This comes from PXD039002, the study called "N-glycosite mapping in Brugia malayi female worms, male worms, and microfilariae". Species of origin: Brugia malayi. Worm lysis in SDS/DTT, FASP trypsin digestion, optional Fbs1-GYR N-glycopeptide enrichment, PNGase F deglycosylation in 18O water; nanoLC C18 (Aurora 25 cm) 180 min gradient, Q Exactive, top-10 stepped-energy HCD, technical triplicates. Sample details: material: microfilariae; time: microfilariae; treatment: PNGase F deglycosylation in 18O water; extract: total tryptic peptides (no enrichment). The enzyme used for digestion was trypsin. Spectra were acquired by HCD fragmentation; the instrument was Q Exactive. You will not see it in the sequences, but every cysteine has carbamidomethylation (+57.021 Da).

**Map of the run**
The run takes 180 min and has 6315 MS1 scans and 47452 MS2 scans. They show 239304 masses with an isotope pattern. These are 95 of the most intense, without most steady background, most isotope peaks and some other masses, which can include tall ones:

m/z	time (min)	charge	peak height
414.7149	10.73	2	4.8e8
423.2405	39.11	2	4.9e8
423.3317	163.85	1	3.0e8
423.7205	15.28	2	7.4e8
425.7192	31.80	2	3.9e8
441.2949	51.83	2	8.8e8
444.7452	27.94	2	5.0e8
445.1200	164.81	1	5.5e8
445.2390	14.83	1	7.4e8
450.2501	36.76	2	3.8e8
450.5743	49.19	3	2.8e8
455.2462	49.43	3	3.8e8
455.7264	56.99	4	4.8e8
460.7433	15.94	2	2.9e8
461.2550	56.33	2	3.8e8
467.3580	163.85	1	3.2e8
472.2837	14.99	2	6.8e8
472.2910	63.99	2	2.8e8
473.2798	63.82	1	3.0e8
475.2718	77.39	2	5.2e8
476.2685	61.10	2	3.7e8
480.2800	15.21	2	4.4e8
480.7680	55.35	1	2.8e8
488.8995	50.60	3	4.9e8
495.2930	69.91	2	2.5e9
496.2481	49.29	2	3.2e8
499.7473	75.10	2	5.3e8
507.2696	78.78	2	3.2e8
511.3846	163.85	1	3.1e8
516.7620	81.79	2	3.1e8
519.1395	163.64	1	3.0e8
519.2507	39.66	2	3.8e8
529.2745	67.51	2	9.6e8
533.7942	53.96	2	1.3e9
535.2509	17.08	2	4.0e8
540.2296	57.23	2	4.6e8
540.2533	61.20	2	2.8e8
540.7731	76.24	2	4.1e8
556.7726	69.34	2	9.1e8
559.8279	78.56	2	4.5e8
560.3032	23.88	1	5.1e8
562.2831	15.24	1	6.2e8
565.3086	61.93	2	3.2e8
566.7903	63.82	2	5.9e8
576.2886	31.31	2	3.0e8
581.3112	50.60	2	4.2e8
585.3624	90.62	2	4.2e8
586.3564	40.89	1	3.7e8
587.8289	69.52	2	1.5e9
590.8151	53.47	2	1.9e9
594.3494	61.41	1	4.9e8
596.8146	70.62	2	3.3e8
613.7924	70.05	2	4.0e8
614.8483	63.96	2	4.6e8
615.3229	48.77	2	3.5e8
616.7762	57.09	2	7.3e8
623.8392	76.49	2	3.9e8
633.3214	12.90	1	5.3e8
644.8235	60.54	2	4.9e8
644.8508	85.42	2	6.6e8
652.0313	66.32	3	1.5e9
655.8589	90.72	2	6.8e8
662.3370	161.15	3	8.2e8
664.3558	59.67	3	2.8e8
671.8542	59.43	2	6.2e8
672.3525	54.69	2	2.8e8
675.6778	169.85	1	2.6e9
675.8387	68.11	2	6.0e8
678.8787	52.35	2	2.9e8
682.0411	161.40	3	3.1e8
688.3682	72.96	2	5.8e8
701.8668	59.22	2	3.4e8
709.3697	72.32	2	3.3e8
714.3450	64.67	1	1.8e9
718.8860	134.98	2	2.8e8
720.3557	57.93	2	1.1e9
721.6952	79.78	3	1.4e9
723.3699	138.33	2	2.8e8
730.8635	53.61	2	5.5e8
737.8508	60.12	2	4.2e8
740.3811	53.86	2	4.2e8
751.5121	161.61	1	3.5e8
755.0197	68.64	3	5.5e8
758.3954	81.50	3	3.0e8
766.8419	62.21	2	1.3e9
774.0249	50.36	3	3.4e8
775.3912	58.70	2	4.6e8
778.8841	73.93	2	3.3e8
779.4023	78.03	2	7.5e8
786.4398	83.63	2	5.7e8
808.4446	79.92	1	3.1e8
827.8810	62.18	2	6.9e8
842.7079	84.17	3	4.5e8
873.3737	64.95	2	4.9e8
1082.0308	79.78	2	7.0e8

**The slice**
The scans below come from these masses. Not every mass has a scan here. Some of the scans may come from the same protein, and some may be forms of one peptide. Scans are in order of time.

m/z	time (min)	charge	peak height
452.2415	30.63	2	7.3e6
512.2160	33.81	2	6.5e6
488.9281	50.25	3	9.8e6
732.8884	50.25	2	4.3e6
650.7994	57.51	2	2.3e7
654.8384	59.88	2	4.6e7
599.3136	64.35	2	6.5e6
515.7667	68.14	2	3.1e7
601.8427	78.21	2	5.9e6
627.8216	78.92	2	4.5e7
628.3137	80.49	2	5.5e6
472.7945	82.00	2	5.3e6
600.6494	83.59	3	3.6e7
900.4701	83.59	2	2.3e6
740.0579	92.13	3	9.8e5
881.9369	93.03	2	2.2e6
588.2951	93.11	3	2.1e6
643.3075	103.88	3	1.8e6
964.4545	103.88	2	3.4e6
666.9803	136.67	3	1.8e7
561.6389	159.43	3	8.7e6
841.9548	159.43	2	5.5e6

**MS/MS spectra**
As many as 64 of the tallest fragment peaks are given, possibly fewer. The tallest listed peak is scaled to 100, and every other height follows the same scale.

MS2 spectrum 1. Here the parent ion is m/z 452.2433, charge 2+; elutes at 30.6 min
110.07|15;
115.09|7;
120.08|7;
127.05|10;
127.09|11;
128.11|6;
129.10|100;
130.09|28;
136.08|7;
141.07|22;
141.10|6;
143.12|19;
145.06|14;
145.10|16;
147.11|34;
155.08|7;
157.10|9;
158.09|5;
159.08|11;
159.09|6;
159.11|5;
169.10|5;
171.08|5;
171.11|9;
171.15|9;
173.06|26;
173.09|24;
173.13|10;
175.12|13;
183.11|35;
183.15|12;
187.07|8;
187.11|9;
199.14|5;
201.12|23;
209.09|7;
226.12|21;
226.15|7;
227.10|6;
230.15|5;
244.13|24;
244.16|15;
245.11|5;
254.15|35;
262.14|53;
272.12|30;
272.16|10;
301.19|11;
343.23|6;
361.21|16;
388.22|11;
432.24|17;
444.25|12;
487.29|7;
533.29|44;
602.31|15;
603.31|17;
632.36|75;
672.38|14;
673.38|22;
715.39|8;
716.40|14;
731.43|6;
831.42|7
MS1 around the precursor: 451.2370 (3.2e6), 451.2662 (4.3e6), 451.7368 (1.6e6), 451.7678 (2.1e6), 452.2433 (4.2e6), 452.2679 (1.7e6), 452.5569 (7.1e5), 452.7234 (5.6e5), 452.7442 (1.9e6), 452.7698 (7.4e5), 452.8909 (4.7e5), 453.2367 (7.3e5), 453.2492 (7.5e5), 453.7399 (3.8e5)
Candidate peptides:
#1 DGVVTAVDK, probability 99%
From: BMA-PAS-7 (Bma-pas-7, A0A0I9N568)
Explained peaks: y1-H2O (129.10), y1-NH3 (130.09), a2 (145.06), y1 (147.11), b2 (173.06), a3 (244.13), y2-NH3 (245.11), int(VTA-H2O) (254.15), y2 (262.14), b3 (272.12), int(VTA) (272.16), y3 (361.21), y4 (432.24), y5 (533.29), y6 (632.36), y7 (731.43)

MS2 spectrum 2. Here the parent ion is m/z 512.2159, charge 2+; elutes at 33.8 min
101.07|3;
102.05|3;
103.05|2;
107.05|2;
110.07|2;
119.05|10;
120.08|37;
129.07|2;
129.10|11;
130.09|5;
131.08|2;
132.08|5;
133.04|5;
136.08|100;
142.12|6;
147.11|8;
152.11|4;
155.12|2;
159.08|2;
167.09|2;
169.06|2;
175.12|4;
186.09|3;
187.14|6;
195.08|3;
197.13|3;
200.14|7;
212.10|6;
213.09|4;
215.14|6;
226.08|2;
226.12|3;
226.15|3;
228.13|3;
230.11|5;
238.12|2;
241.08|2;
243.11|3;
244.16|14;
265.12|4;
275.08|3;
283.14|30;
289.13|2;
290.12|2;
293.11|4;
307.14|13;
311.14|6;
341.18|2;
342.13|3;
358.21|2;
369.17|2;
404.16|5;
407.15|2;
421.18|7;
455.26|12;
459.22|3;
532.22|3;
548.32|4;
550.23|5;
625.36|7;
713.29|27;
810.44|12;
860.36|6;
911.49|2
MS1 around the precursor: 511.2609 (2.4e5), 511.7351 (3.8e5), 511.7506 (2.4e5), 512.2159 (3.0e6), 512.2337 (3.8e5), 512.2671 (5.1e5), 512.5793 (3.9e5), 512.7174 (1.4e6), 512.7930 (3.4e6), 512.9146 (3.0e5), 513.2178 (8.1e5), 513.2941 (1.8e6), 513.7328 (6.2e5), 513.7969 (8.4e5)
Candidate peptides:
#1 YFYENCK, probability 99%
From: ATP synthase subunit b (Bma-asb-1, A0A0H5S422)
Explained peaks: immonium E (102.05), immonium F (120.08), y1-H2O (129.10), y1-NH3 (130.09), immonium C(cam) (133.04), immonium Y (136.08), y1 (147.11), int(YE-CO) (265.12), int(NC) (275.08), a2 (283.14), y2-H2O (289.13), y2-NH3 (290.12), int(YE) (293.11), y2 (307.14), b2 (311.14), y3-NH3 (404.16), int(YEN) (407.15), y3 (421.18), y4-H2O (532.22), y4 (550.23), y5 (713.29), y6 (860.36)
Likely co-fragmented peptide: LTGQGLPNPK, charge 2, m/z 512.79; its peaks: b2 (215.14), y2 (244.16), y3 (358.21), y4 (455.26), y6 (625.36), y8 (810.44), y9 (911.49)

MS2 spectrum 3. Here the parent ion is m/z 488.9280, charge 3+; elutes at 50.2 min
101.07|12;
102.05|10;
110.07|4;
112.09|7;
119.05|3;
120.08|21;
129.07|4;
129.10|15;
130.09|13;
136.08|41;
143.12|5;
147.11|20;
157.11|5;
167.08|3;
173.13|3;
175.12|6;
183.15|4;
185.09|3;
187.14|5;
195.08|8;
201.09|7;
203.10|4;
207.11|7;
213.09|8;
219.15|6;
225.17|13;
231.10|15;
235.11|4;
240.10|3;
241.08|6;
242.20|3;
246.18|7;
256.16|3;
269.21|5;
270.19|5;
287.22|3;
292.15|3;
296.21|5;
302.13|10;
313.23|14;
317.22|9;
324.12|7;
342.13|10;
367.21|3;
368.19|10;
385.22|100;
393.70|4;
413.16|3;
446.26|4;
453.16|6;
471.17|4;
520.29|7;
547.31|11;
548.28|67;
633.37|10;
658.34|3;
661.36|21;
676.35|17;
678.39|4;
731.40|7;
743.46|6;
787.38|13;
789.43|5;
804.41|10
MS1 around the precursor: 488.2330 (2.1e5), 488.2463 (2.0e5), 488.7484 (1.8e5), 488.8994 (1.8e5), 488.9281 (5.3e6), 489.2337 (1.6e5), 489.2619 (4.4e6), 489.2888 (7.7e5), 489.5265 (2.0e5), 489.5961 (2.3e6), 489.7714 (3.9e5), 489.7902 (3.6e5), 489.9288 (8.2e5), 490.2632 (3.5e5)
Candidate peptides:
#1 RLDYLQETEAVK, probability 99%
From: ATP synthase subunit b (Bma-asb-1, A0A0H5S422)
Explained peaks: immonium Q (101.07), immonium E (102.05), immonium R-NH3 (112.09), y1-H2O (129.10), y1-NH3 (130.09), immonium Y (136.08), y1 (147.11), int(EA) (201.09), int(ET-CO) (203.10), int(ET-H2O) (213.09), int(ET) (231.10), a2 (242.20), y2 (246.18), b2 (270.19), int(TEA) (302.13), y3 (317.22), b3-H2O (367.21), b3-NH3 (368.19), b3 (385.22), y7-H2O++ (393.70), y4 (446.26), a4 (520.29), y5 (547.31), b4 (548.28), a5 (633.37), y6-H2O (658.34), b5 (661.36), y6 (676.35), y7-NH3 (787.38), b6 (789.43), y7 (804.41)

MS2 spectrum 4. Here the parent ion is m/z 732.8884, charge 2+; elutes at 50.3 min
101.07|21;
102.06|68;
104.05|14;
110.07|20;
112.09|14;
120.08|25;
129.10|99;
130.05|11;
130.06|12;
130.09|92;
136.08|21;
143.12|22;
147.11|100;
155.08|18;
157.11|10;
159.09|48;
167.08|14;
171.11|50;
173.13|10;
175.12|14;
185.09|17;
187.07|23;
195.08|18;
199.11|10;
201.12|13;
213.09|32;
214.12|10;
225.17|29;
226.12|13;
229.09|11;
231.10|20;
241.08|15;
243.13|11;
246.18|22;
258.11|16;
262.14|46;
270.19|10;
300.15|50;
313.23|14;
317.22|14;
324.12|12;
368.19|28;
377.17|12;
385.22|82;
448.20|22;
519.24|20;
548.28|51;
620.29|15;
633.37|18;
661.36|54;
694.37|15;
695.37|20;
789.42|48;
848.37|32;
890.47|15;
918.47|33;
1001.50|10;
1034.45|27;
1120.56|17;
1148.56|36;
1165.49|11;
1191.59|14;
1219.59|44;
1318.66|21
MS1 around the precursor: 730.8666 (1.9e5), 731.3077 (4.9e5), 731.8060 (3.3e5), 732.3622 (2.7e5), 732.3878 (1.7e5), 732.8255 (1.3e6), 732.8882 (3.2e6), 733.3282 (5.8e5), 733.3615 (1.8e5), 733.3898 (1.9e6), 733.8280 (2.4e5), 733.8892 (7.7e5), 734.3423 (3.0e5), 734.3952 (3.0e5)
The same neutral mass as scan 3, at another charge and at about the same time. The peaks in common include that scan's b2, b3, b4, b5, b6, y1, y2 and y3.
Candidate peptides:
#1 RLDYLQETEAVK, probability 99%
From: ATP synthase subunit b (Bma-asb-1, A0A0H5S422)
Explained peaks: immonium Q (101.07), immonium E (102.06), immonium R-NH3 (112.09), y1-H2O (129.10), y1-NH3 (130.09), immonium Y (136.08), y1 (147.11), y2 (246.18), b2 (270.19), int(EAV) (300.15), y3 (317.22), b3-NH3 (368.19), b3 (385.22), b4 (548.28), a5 (633.37), b5 (661.36), b6 (789.42), a7 (890.47), b7 (918.47), b8-H2O (1001.50), a9 (1120.56), b9 (1148.56), a10 (1191.59), b10 (1219.59), b11 (1318.66)

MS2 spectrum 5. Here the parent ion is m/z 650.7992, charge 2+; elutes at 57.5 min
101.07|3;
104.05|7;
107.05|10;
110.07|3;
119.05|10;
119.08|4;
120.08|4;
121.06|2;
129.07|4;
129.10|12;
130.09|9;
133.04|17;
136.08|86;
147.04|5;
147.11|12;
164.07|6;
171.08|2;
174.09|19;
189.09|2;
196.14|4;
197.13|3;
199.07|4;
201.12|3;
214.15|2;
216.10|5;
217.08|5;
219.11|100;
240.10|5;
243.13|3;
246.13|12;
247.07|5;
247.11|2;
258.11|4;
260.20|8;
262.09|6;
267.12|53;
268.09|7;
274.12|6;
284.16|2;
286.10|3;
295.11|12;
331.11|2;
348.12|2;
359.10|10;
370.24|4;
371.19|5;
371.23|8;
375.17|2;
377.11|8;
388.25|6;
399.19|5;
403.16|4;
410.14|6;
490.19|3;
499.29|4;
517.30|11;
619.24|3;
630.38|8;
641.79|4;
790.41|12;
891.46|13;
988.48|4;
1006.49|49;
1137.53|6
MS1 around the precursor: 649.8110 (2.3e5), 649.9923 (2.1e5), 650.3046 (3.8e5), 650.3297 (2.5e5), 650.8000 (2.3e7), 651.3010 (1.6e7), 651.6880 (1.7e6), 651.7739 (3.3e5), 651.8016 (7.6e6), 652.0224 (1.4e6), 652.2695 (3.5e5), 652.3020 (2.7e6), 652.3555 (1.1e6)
Candidate peptides:
#1 YMDTCIEQLK, probability 99%
From: ATP synthase subunit b (Bma-asb-1, A0A0H5S422)
Explained peaks: immonium Q (101.07), immonium M (104.05), y1-H2O (129.10), y1-NH3 (130.09), immonium C(cam) (133.04), immonium Y (136.08), y1 (147.11), int(DT-CO) (189.09), int(DT-H2O) (199.07), int(DT) (217.08), int(EQ-H2O) (240.10), int(IE) (243.13), int(CI-CO) (246.13), int(MD) (247.07), int(EQ) (258.11), y2 (260.20), int(TC) (262.09), a2 (267.12), int(CI) (274.12), b2 (295.11), int(MDT) (348.12), int(DTC-H2O) (359.10), y3-H2O (370.24), int(IEQ) (371.19), y3-NH3 (371.23), int(TCI) (375.17), int(DTC) (377.11), y3 (388.25), int(CIE) (403.16), b3 (410.14), int(DTCI) (490.19), y4-H2O (499.29), y4 (517.30), y5 (630.38), p-H2O++ (641.79), y6 (790.41), y7 (891.46), y8-H2O (988.48), y8 (1006.49), y9 (1137.53)

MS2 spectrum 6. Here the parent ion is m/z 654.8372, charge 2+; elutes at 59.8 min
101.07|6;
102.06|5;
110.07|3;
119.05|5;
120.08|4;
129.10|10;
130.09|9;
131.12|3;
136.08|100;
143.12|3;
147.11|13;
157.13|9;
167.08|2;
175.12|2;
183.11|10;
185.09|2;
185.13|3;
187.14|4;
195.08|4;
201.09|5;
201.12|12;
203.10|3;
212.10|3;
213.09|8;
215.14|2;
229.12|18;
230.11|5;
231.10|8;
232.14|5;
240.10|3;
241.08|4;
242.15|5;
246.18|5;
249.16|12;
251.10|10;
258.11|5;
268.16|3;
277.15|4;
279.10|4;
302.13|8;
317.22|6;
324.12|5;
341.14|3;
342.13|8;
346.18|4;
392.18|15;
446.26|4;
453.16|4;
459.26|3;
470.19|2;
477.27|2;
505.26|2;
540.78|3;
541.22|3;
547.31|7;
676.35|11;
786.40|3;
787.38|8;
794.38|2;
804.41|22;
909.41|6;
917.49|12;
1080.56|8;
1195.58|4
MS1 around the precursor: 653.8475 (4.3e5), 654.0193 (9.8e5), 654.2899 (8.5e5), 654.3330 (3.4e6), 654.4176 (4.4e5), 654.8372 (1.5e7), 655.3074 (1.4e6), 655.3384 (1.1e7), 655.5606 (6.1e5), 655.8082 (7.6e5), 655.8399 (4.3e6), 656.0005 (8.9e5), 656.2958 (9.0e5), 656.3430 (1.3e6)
Compared with scan 3, this peptide measures about 156.10 Da lighter. Shared peaks include scan 3's y1, y2, y3, y4, y5, y6 and y7. Moved by the same mass: that scan's b3 to 229.12 (b2 here), b4 to 392.18 (b3 here), b5 to 505.26 (b4 here).
Candidate peptides:
#1 LDYLQETEAVK, probability 99%
From: ATP synthase subunit b (Bma-asb-1, A0A0H5S422)
Explained peaks: immonium Q (101.07), immonium E (102.06), y1-H2O (129.10), y1-NH3 (130.09), immonium Y (136.08), y1 (147.11), int(EA) (201.09), a2 (201.12), int(ET-CO) (203.10), int(ET-H2O) (213.09), b2 (229.12), int(QE-CO) (230.11), int(ET) (231.10), int(QE-H2O) (240.10), int(LQ) (242.15), y2 (246.18), int(YL-CO) (249.16), int(DY-CO) (251.10), int(QE) (258.11), int(YL) (277.15), int(DY) (279.10), int(TEA) (302.13), y3 (317.22), b3 (392.18), y4 (446.26), a4 (477.27), b4 (505.26), y9++ (540.78), y5 (547.31), y6 (676.35), y7-H2O (786.40), y7-NH3 (787.38), y7 (804.41), y8 (917.49), y9 (1080.56), y10 (1195.58)

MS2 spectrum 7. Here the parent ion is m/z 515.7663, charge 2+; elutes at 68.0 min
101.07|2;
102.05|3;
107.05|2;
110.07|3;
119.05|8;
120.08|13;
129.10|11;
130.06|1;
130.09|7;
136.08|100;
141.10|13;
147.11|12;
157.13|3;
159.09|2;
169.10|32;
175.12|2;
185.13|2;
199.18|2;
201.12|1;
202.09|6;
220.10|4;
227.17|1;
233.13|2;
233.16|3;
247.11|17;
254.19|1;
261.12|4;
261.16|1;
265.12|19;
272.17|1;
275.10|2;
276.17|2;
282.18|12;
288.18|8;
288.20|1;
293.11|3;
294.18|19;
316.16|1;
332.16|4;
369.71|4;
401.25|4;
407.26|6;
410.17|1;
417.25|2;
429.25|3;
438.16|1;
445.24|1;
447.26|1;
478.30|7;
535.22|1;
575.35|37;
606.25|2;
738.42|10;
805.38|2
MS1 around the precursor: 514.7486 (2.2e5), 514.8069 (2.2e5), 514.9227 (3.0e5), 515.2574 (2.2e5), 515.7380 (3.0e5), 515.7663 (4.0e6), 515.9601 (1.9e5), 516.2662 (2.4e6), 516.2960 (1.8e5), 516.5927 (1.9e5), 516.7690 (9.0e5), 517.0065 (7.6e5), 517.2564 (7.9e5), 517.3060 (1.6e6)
Candidate peptides:
#1 EYYPAIFK, probability 99%
From: ATP synthase subunit b (Bma-asb-1, A0A0H5S422)
Explained peaks: a1 (102.05), immonium F (120.08), y1-H2O (129.10), y1-NH3 (130.09), immonium Y (136.08), int(PA-CO) (141.10), y1 (147.11), int(AI-CO) (157.13), int(PA) (169.10), int(AI) (185.13), int(YP-CO) (233.13), int(IF-CO) (233.16), int(YP) (261.12), int(IF) (261.16), a2 (265.12), b2-H2O (275.10), y2-H2O (276.17), int(PAI) (282.18), y5++ (288.18), b2 (293.11), y2 (294.18), int(YPA) (332.16), y6++ (369.71), y3 (407.26), int(PAIF) (429.25), b3-H2O (438.16), int(YPAI) (445.24), y4 (478.30), b4-H2O (535.22), y5 (575.35), b5-H2O (606.25), y6 (738.42)

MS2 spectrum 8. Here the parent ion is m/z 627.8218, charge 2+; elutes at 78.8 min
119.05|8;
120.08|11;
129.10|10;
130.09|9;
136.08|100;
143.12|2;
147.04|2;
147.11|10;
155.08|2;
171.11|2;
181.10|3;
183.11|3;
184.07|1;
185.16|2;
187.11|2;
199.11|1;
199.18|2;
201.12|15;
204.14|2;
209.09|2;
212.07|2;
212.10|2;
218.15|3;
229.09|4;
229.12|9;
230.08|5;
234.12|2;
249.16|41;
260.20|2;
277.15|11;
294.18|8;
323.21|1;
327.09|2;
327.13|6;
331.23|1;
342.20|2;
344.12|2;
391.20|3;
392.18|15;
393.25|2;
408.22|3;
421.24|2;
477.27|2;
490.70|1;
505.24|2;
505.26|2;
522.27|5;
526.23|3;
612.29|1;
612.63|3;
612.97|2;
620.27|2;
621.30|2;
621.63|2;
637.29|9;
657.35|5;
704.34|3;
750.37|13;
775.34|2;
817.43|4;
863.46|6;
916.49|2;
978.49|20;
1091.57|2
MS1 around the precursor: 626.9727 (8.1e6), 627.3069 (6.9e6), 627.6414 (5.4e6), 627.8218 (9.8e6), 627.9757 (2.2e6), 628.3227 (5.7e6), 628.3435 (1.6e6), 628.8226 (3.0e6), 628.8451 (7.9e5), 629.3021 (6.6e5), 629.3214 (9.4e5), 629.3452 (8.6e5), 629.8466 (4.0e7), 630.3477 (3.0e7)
Candidate peptides:
#1 YLDIIDNNFK, probability 99%
From: ATP synthase subunit b (Bma-asb-1, A0A0H5S422)
Explained peaks: immonium F (120.08), y1-H2O (129.10), y1-NH3 (130.09), immonium Y (136.08), y1 (147.11), int(LD-CO) (201.12), int(NN) (229.09), int(LD) (229.12), int(DN) (230.08), a2 (249.16), b2 (277.15), y2 (294.18), int(LDI) (342.20), int(DNN) (344.12), y3-NH3 (391.20), b3 (392.18), y3 (408.22), a4 (477.27), y4-NH3 (505.24), b4 (505.26), y4 (522.27), y5-NH3 (620.27), y5 (637.29), y6 (750.37), y7 (863.46), y8 (978.49), y9 (1091.57)

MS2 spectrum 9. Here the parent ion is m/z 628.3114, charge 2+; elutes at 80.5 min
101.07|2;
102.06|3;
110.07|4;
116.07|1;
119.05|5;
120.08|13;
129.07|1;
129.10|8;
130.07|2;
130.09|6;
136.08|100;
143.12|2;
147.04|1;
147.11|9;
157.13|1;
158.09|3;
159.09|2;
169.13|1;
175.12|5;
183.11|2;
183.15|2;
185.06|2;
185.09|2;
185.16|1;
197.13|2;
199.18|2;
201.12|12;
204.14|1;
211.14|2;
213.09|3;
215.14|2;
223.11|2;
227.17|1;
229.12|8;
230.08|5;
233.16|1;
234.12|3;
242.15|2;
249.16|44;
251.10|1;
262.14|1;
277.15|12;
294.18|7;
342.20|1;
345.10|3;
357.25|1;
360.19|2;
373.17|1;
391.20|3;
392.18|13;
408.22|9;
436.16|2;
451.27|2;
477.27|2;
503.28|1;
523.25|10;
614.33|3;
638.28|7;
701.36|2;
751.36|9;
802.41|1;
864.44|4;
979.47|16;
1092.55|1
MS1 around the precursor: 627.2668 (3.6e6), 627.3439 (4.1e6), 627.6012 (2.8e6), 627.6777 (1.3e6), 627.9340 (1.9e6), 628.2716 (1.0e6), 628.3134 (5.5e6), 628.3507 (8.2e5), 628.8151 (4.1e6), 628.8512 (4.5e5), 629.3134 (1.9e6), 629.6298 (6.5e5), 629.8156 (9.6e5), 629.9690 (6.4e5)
Compared with scan 8, this peptide measures about 0.98 Da heavier. The peaks in common include that scan's b2, b3, y1, y2 and y3. Moved by the same mass: that scan's y4 to 523.25, y5 to 638.28, y6 to 751.36, y7 to 864.44, y8 to 979.47.
Candidate peptides:
#1 YLDIIDN[+0.9840]NFK, probability 98%
From: ATP synthase subunit b (Bma-asb-1, A0A0H5S422)
Explained peaks: immonium F (120.08), y1-H2O (129.10), y1-NH3 (130.09), immonium Y (136.08), y1 (147.11), int(II-CO) (199.18), int(LD-CO) (201.12), int(II) (227.17), int(LD) (229.12), int(N[+0.9840]N) (230.08), a2 (249.16), b2 (277.15), y2 (294.18), int(LDI) (342.20), int(DN[+0.9840]N) (345.10), y3-NH3 (391.20), b3 (392.18), y3 (408.22), y4 (523.25), y5 (638.28), y6 (751.36), y7 (864.44), y8 (979.47), y9 (1092.55)

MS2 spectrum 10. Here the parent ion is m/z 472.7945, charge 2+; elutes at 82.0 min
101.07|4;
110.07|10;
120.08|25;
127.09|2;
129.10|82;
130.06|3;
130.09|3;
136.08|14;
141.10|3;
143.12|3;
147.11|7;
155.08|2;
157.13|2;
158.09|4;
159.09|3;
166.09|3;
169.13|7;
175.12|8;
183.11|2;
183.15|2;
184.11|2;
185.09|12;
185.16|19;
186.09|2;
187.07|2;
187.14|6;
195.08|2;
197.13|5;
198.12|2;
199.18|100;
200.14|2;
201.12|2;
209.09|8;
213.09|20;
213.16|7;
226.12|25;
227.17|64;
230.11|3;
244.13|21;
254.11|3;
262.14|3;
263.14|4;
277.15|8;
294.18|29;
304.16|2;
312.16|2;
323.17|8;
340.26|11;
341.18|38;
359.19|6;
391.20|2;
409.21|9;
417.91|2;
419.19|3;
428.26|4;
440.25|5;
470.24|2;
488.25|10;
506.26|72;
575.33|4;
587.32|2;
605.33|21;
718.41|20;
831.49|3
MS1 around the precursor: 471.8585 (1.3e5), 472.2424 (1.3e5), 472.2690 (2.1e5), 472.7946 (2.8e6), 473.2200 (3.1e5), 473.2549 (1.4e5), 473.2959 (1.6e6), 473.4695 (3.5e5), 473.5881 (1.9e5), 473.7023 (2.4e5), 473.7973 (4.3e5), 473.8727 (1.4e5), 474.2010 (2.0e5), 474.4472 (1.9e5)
Candidate peptides:
#1 LLIVPDKF, probability 99%
From: ATP synthase subunit b (Bma-asb-1, A0A0H5S422)
Explained peaks: immonium F (120.08), y1 (166.09), int(VP-CO) (169.13), int(PD-CO) (185.09), int(IV-CO) (185.16), int(VP) (197.13), a2 (199.18), int(PD) (213.09), int(IV) (213.16), b2 (227.17), int(DK) (244.13), y2-NH3 (277.15), y2 (294.18), int(VPD) (312.16), b3 (340.26), int(PDK) (341.18), y3-H2O (391.20), y3 (409.21), int(VPDK) (440.25), y4-H2O (488.25), y4 (506.26), y5-H2O (587.32), y5 (605.33), y6 (718.41), y7 (831.49)

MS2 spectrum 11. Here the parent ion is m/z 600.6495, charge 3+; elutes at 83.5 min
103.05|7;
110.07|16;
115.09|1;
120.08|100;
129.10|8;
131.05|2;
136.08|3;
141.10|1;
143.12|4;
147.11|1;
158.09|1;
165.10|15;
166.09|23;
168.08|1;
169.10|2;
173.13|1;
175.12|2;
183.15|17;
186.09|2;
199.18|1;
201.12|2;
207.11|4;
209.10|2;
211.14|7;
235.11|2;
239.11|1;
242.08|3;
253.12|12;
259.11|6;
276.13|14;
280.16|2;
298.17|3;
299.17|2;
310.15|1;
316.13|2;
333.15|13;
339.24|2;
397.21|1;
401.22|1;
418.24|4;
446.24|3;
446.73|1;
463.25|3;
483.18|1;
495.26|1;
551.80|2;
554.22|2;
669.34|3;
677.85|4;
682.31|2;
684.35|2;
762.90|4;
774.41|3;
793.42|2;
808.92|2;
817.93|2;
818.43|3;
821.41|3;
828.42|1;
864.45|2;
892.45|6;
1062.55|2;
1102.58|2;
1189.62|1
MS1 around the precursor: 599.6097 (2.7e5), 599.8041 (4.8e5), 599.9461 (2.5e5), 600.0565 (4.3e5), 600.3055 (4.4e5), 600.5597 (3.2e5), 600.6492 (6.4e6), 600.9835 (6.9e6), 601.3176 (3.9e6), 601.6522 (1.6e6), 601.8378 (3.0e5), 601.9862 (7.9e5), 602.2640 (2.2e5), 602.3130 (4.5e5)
Candidate peptides:
#1 FQGIPLKDETHAPISF, probability 85%
#2 anything else, probability 15%
From: ATP synthase subunit b (Bma-asb-1, A0A0H5S422)
Explained peaks: immonium H (110.07), immonium F (120.08), int(AP-CO) (141.10), int(QG-CO) (158.09), y1 (166.09), int(AP) (169.10), int(IS-CO) (173.13), int(IP-CO) (183.15), int(QG) (186.09), int(IS) (201.12), int(HA) (209.10), int(IP) (211.14), y2-H2O (235.11), int(TH) (239.11), y2 (253.12), b2-NH3 (259.11), b2 (276.13), int(PIS-H2O) (280.16), int(PIS) (298.17), int(QGI) (299.17), int(THA) (310.15), b3-NH3 (316.13), b3 (333.15), int(PLK) (339.24), a4 (418.24), b4 (446.24), y4 (463.25), int(DETH) (483.18), b12++ (669.34), y12++ (677.85), int(PLKDET) (684.35), y14++ (762.90), b14++ (774.41), b15-H2O++ (808.92), b15++ (817.93), b15++ iso1 (818.43)

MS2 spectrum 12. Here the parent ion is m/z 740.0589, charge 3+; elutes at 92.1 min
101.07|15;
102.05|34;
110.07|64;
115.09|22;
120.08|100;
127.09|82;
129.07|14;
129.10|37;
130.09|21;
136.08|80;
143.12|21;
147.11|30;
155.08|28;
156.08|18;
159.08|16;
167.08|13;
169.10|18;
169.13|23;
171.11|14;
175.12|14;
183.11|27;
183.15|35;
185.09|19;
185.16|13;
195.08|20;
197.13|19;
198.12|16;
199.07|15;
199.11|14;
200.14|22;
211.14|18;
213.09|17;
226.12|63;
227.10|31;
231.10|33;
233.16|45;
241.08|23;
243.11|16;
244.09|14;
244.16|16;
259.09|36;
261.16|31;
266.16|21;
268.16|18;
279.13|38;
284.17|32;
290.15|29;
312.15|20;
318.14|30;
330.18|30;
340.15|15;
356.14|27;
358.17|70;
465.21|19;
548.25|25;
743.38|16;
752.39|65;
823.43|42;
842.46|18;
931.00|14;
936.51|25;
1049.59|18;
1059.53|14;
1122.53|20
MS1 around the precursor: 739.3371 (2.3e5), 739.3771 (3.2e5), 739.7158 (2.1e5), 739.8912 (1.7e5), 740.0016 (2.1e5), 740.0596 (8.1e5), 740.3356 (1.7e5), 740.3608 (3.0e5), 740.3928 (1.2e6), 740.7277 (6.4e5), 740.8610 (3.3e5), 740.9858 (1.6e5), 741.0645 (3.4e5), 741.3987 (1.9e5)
Candidate peptides:
#1 EEVGPLASTDAVLLAPEEIHK, probability 90%
From: Mpp10 protein (Bm7135, A0A4E9F854)
Explained peaks: a1 (102.05), immonium H (110.07), y1-H2O (129.10), y1-NH3 (130.09), y1 (147.11), a2 (231.10), b2-H2O (241.08), b2 (259.09), y2-H2O (266.16), int(GPL) (268.16), y2 (284.17), b3-H2O (340.15), int(PEE) (356.14), y6 (752.39), y7 (823.43), y18++ (931.00), y8 (936.51), y9 (1049.59)

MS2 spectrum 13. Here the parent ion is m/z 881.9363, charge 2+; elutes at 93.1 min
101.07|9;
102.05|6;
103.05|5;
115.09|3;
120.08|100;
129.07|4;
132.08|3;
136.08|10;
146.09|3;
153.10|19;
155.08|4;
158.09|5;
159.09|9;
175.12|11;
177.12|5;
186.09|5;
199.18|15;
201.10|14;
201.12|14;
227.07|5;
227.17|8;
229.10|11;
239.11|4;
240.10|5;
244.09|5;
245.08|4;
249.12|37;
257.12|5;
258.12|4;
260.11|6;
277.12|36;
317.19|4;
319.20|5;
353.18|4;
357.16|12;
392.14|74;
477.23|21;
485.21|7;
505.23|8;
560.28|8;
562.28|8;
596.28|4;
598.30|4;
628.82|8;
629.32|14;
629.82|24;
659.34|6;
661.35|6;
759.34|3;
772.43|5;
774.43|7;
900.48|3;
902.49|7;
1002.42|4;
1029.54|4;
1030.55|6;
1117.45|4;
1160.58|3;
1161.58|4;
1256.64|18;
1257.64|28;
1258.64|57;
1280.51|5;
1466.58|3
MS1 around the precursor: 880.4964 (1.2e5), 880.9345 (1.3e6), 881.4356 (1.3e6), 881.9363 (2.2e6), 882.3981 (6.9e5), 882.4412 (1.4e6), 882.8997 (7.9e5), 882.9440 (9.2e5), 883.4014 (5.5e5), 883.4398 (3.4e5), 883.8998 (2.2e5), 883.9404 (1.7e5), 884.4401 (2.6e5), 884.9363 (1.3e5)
Candidate peptides:
#1 FEDIPMQQLVNEAAR with an M+2 precursor, probability 95%
From: BMA-PAS-7 (Bma-pas-7, A0A0I9N568)
Explained peaks: immonium Q (101.07), immonium E (102.05), immonium F (120.08), y1-NH3 (158.09), y1 (175.12), int(PM-CO) (201.10), int(ED-H2O) (227.07), int(PM) (229.10), int(NE) (244.09), int(ED) (245.08), a2 (249.12), int(QQ) (257.12), int(MQ) (260.11), b2 (277.12), y3 (317.19), int(PMQ) (357.16), b3 (392.14), a4 (477.23), int(PMQQ) (485.21), b4 (505.23), y5 (560.28), int(PMQQL) (598.30), y11++ (628.82), y11++ iso1 (629.32), y11++ iso2 (629.82), y6 (659.34), y7 (772.43), y8 (900.48), y11 (1256.64), y11 iso1 (1257.64), y11 iso2 (1258.64)

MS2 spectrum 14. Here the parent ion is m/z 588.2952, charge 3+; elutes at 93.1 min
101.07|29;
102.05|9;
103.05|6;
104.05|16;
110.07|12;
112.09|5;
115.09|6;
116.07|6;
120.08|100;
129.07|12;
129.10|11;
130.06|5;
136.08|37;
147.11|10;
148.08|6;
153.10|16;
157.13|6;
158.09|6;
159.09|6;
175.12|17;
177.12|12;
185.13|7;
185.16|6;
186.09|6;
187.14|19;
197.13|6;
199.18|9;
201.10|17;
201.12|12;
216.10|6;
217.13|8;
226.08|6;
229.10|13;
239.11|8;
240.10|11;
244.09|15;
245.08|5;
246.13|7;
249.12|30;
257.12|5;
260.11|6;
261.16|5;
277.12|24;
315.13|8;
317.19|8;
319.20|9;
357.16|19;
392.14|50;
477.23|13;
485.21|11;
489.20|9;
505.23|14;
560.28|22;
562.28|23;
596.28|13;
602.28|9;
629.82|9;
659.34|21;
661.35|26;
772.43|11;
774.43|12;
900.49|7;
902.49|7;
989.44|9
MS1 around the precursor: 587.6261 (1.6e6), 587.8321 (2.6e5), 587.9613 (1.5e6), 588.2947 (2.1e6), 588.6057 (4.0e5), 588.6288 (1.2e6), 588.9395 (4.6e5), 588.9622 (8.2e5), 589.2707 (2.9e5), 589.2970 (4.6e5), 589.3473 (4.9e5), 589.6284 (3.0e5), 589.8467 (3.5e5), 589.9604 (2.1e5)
Candidate peptides:
#1 FEDIPMQQLVNEAAR with an M+2 precursor, probability 99%
From: BMA-PAS-7 (Bma-pas-7, A0A0I9N568)
Explained peaks: immonium Q (101.07), immonium E (102.05), immonium M (104.05), immonium R-NH3 (112.09), immonium F (120.08), y1-NH3 (158.09), y1 (175.12), a2 (249.12), b2 (277.12), int(NEA) (315.13), y3 (317.19), int(PMQ) (357.16), b3 (392.14), a4 (477.23), int(PMQQ) (485.21), b4 (505.23), y5 (560.28), b5 (602.28), y6 (659.34), y7 (772.43), y8 (900.49), b8 (989.44)

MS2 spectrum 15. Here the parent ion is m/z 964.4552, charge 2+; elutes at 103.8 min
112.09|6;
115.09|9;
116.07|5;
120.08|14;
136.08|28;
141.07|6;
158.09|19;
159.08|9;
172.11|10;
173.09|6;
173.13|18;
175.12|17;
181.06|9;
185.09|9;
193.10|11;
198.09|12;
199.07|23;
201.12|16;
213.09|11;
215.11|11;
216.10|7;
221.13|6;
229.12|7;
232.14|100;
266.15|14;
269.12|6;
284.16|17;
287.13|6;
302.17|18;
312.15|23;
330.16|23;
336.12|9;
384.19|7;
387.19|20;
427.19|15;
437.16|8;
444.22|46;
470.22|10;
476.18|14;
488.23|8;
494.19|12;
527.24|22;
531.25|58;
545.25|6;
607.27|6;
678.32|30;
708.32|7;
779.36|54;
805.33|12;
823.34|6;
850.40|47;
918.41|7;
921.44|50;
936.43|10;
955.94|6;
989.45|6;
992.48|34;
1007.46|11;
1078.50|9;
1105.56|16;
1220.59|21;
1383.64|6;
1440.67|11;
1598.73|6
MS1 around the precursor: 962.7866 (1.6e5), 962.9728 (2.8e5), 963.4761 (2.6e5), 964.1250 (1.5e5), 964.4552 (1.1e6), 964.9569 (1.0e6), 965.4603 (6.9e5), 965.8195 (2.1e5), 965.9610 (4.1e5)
Candidate peptides:
#1 [+42.0106]-SSIGTGYDLAAATFSPDGR, probability 99%
From: BMA-PAS-7 (Bma-pas-7, A0A0I9N568)
Explained peaks: immonium R-NH3 (112.09), immonium F (120.08), immonium Y (136.08), int(GT-H2O) (141.07), y1-NH3 (158.09), int(GT) (159.08), int(AT) (173.09), int(SI-CO) (173.13), y1 (175.12), int(SP) (185.09), int(GTG-H2O) (198.09), b2-H2O (199.07), int(SI) (201.12), int(PD) (213.09), y2-NH3 (215.11), int(GTG) (216.10), int(DL) (229.12), y2 (232.14), a3 (302.17), b3-H2O (312.15), b3 (330.16), int(GYD) (336.12), b4 (387.19), y4-NH3 (427.19), int(TGYD) (437.16), y4 (444.22), b5-H2O (470.22), b5 (488.23), b6-H2O (527.24), y5 (531.25), b6 (545.25), y6 (678.32), b7 (708.32), y7 (779.36), b8-H2O (805.33), b8 (823.34), y8 (850.40), b9-H2O (918.41), y9 (921.44), b9 (936.43), p-NH3++ (955.94), b10-H2O (989.45), y10 (992.48), b10 (1007.46), b11 (1078.50), y11 (1105.56), y12 (1220.59), y13 (1383.64), y14 (1440.67), y16 (1598.73)

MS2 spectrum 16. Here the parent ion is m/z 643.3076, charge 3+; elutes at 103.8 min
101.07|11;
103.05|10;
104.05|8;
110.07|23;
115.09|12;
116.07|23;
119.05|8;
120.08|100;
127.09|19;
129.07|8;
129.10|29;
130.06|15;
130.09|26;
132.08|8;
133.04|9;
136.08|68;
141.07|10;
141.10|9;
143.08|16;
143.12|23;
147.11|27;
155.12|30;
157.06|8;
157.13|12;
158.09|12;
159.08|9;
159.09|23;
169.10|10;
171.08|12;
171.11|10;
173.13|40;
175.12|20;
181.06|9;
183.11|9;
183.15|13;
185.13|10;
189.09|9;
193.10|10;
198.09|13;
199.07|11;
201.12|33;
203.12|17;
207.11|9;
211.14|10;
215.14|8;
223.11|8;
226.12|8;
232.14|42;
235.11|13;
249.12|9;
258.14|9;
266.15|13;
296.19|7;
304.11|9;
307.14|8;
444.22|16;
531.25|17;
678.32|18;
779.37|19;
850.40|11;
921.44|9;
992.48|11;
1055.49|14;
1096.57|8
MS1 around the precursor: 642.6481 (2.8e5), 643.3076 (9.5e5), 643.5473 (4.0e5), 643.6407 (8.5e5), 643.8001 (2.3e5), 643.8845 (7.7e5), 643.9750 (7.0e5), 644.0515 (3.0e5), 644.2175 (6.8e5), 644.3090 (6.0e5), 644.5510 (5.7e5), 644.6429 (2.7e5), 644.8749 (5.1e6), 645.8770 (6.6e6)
The same neutral mass as scan 15, at another charge and at about the same time. Shared peaks include that scan's y2, y4, y5, y6, y7, y8, y9 and y10.
Candidate peptides:
#1 [+42.0106]-SSIGTGYDLAAATFSPDGR, probability 99%
From: BMA-PAS-7 (Bma-pas-7, A0A0I9N568)
Explained peaks: immonium F (120.08), immonium Y (136.08), y1-NH3 (158.09), y1 (175.12), a2 (189.09), b2-H2O (199.07), y2 (232.14), int(SIG) (258.14), y4 (444.22), y5 (531.25), y6 (678.32), y7 (779.37), y8 (850.40), y9 (921.44), y10 (992.48)

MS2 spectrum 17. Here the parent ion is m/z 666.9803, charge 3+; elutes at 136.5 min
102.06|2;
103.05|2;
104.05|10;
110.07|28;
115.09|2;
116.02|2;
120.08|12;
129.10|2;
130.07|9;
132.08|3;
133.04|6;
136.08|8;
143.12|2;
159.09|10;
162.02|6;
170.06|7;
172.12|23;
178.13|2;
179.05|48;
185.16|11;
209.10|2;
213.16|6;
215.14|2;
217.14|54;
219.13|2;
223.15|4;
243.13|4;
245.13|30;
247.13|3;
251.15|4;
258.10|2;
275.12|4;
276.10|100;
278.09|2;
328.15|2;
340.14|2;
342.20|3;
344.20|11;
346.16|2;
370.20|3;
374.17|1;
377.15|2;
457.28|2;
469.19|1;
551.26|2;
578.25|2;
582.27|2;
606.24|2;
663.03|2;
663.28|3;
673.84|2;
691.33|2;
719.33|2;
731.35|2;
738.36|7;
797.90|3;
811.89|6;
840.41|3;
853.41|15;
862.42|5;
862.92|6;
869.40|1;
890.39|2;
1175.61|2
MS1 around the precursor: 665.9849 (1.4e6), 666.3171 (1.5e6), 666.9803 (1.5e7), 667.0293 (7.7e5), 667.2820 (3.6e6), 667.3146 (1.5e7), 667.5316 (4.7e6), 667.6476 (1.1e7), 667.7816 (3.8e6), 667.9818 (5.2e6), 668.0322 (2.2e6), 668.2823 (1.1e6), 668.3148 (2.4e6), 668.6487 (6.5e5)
Candidate peptides: none found

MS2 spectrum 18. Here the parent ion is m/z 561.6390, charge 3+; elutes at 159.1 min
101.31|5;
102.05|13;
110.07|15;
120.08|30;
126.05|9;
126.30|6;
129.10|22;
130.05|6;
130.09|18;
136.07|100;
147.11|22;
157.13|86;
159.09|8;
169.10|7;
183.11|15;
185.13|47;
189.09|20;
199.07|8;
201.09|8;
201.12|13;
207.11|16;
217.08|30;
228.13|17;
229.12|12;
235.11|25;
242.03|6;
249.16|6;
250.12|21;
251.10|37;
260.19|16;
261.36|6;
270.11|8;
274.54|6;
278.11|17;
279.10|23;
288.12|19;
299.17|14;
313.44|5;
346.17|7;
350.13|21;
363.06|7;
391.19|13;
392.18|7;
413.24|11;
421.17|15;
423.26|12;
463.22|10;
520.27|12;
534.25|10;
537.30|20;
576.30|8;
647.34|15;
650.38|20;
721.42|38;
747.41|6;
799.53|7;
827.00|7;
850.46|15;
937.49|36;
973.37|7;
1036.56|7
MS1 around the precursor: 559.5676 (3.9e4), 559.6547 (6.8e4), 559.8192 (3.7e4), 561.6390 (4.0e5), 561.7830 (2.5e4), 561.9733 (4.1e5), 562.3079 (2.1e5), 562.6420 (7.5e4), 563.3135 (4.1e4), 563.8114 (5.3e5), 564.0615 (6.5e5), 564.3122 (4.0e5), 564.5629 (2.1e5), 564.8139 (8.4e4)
Candidate peptides:
#1 ALLDYAVSEALNYLK, probability 99%
From: BMA-PAS-7 (Bma-pas-7, A0A0I9N568)
Explained peaks: immonium E (102.05), y1-H2O (129.10), y1-NH3 (130.09), immonium Y (136.07), y1 (147.11), a2 (157.13), b2 (185.13), int(SE-CO) (189.09), int(SE-H2O) (199.07), int(EA) (201.09), int(LD-CO) (201.12), int(YA-CO) (207.11), int(SE) (217.08), int(LN) (228.13), int(LD) (229.12), int(YA) (235.11), int(NY-CO) (250.12), int(DY-CO) (251.10), y2 (260.19), int(SEA-H2O) (270.11), int(NY) (278.11), int(DY) (279.10), int(SEA) (288.12), int(ALN) (299.17), int(DYA) (350.13), int(LNY) (391.19), int(LDY) (392.18), b4 (413.24), y3 (423.26), int(LDYA) (463.22), y4-NH3 (520.27), y4 (537.30), b5 (576.30), b6 (647.34), y5 (650.38), y6 (721.42), y7 (850.46), y8 (937.49), y9 (1036.56)

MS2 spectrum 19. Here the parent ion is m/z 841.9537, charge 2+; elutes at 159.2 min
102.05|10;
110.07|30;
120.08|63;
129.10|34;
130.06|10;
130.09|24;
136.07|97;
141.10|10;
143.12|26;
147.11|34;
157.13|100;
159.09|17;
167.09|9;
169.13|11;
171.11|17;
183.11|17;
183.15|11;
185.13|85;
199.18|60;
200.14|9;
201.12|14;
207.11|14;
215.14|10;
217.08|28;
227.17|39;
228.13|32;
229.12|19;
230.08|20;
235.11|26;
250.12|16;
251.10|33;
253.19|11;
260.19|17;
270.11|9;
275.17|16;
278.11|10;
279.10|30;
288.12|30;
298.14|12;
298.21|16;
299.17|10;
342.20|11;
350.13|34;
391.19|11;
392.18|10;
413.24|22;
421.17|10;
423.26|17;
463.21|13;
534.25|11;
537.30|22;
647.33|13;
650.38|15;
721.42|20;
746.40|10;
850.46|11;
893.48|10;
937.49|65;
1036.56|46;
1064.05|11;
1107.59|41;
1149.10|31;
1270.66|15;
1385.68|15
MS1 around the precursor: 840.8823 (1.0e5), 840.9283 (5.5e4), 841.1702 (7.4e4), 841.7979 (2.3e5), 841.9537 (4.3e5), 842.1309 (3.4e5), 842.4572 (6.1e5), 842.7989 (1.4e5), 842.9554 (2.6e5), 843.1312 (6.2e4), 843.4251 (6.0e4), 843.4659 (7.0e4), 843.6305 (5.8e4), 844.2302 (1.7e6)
Same neutral mass as scan 18, at another charge and at about the same time. Recurring here: that scan's y2, y3, y4, y5, y6, y7, y8 and y9.
Candidate peptides:
#1 ALLDYAVSEALNYLK, probability 99%
From: BMA-PAS-7 (Bma-pas-7, A0A0I9N568)
Explained peaks: immonium E (102.05), y1-H2O (129.10), y1-NH3 (130.09), immonium Y (136.07), int(AV-CO) (143.12), y1 (147.11), a2 (157.13), int(AV) (171.11), b2 (185.13), int(LL-CO) (199.18), int(LN-CO) (200.14), int(LD-CO) (201.12), int(YA-CO) (207.11), int(SE) (217.08), int(LL) (227.17), int(LN) (228.13), int(LD) (229.12), int(YA) (235.11), int(NY-CO) (250.12), int(DY-CO) (251.10), y2 (260.19), int(SEA-H2O) (270.11), int(NY) (278.11), int(DY) (279.10), int(SEA) (288.12), b3 (298.21), int(ALN) (299.17), int(LLD) (342.20), int(DYA) (350.13), int(LNY) (391.19), int(LDY) (392.18), b4 (413.24), y3 (423.26), int(LDYA) (463.21), y4 (537.30), b6 (647.33), y5 (650.38), y6 (721.42), b7 (746.40), y7 (850.46), y8 (937.49), y9 (1036.56), y10 (1107.59), y11 (1270.66), y12 (1385.68)

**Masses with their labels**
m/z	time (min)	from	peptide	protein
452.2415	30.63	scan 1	DGVVTAVDK	Bma-pas-7
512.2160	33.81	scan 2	YFYENCK	Bma-asb-1
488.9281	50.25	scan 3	RLDYLQETEAVK	Bma-asb-1
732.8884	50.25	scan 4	RLDYLQETEAVK	Bma-asb-1
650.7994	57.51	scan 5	YMDTCIEQLK	Bma-asb-1
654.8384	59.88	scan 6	LDYLQETEAVK	Bma-asb-1
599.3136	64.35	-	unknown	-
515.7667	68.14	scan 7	EYYPAIFK	Bma-asb-1
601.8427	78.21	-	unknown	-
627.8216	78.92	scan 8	YLDIIDNNFK	Bma-asb-1
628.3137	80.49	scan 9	YLDIIDN[+0.9840]NFK	Bma-asb-1
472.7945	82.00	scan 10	LLIVPDKF	Bma-asb-1
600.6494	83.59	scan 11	FQGIPLKDETHAPISF	Bma-asb-1
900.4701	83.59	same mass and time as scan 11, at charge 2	FQGIPLKDETHAPISF	Bma-asb-1
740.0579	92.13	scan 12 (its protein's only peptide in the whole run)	EEVGPLASTDAVLLAPEEIHK	Mpp10 protein (A0A4E9F854) (rests on one peptide)
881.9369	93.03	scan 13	FEDIPMQQLVNEAAR with an M+2 precursor	Bma-pas-7
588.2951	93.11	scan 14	FEDIPMQQLVNEAAR with an M+2 precursor	Bma-pas-7
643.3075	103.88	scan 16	[+42.0106]-SSIGTGYDLAAATFSPDGR	Bma-pas-7
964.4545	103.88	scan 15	[+42.0106]-SSIGTGYDLAAATFSPDGR	Bma-pas-7
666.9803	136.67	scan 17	unknown	-
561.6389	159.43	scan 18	ALLDYAVSEALNYLK	Bma-pas-7
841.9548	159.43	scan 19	ALLDYAVSEALNYLK	Bma-pas-7

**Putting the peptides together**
- Scans 1, 13, 14, 15, 16, 18 and 19: 4 peptides of BMA-PAS-7 (Bma-pas-7, A0A0I9N568). These scans cover residues 2-20, 44-52, 87-101 and 181-195 of its 250 residues.
- Scans 2, 3, 4, 5, 6, 7, 8, 9, 10 and 11: 8 peptides of ATP synthase subunit b (Bma-asb-1, A0A0H5S422). These scans cover residues 62-77, 122-129, 189-195, 201-210, 231-238, 263-274 and 305-314 of its 320 residues.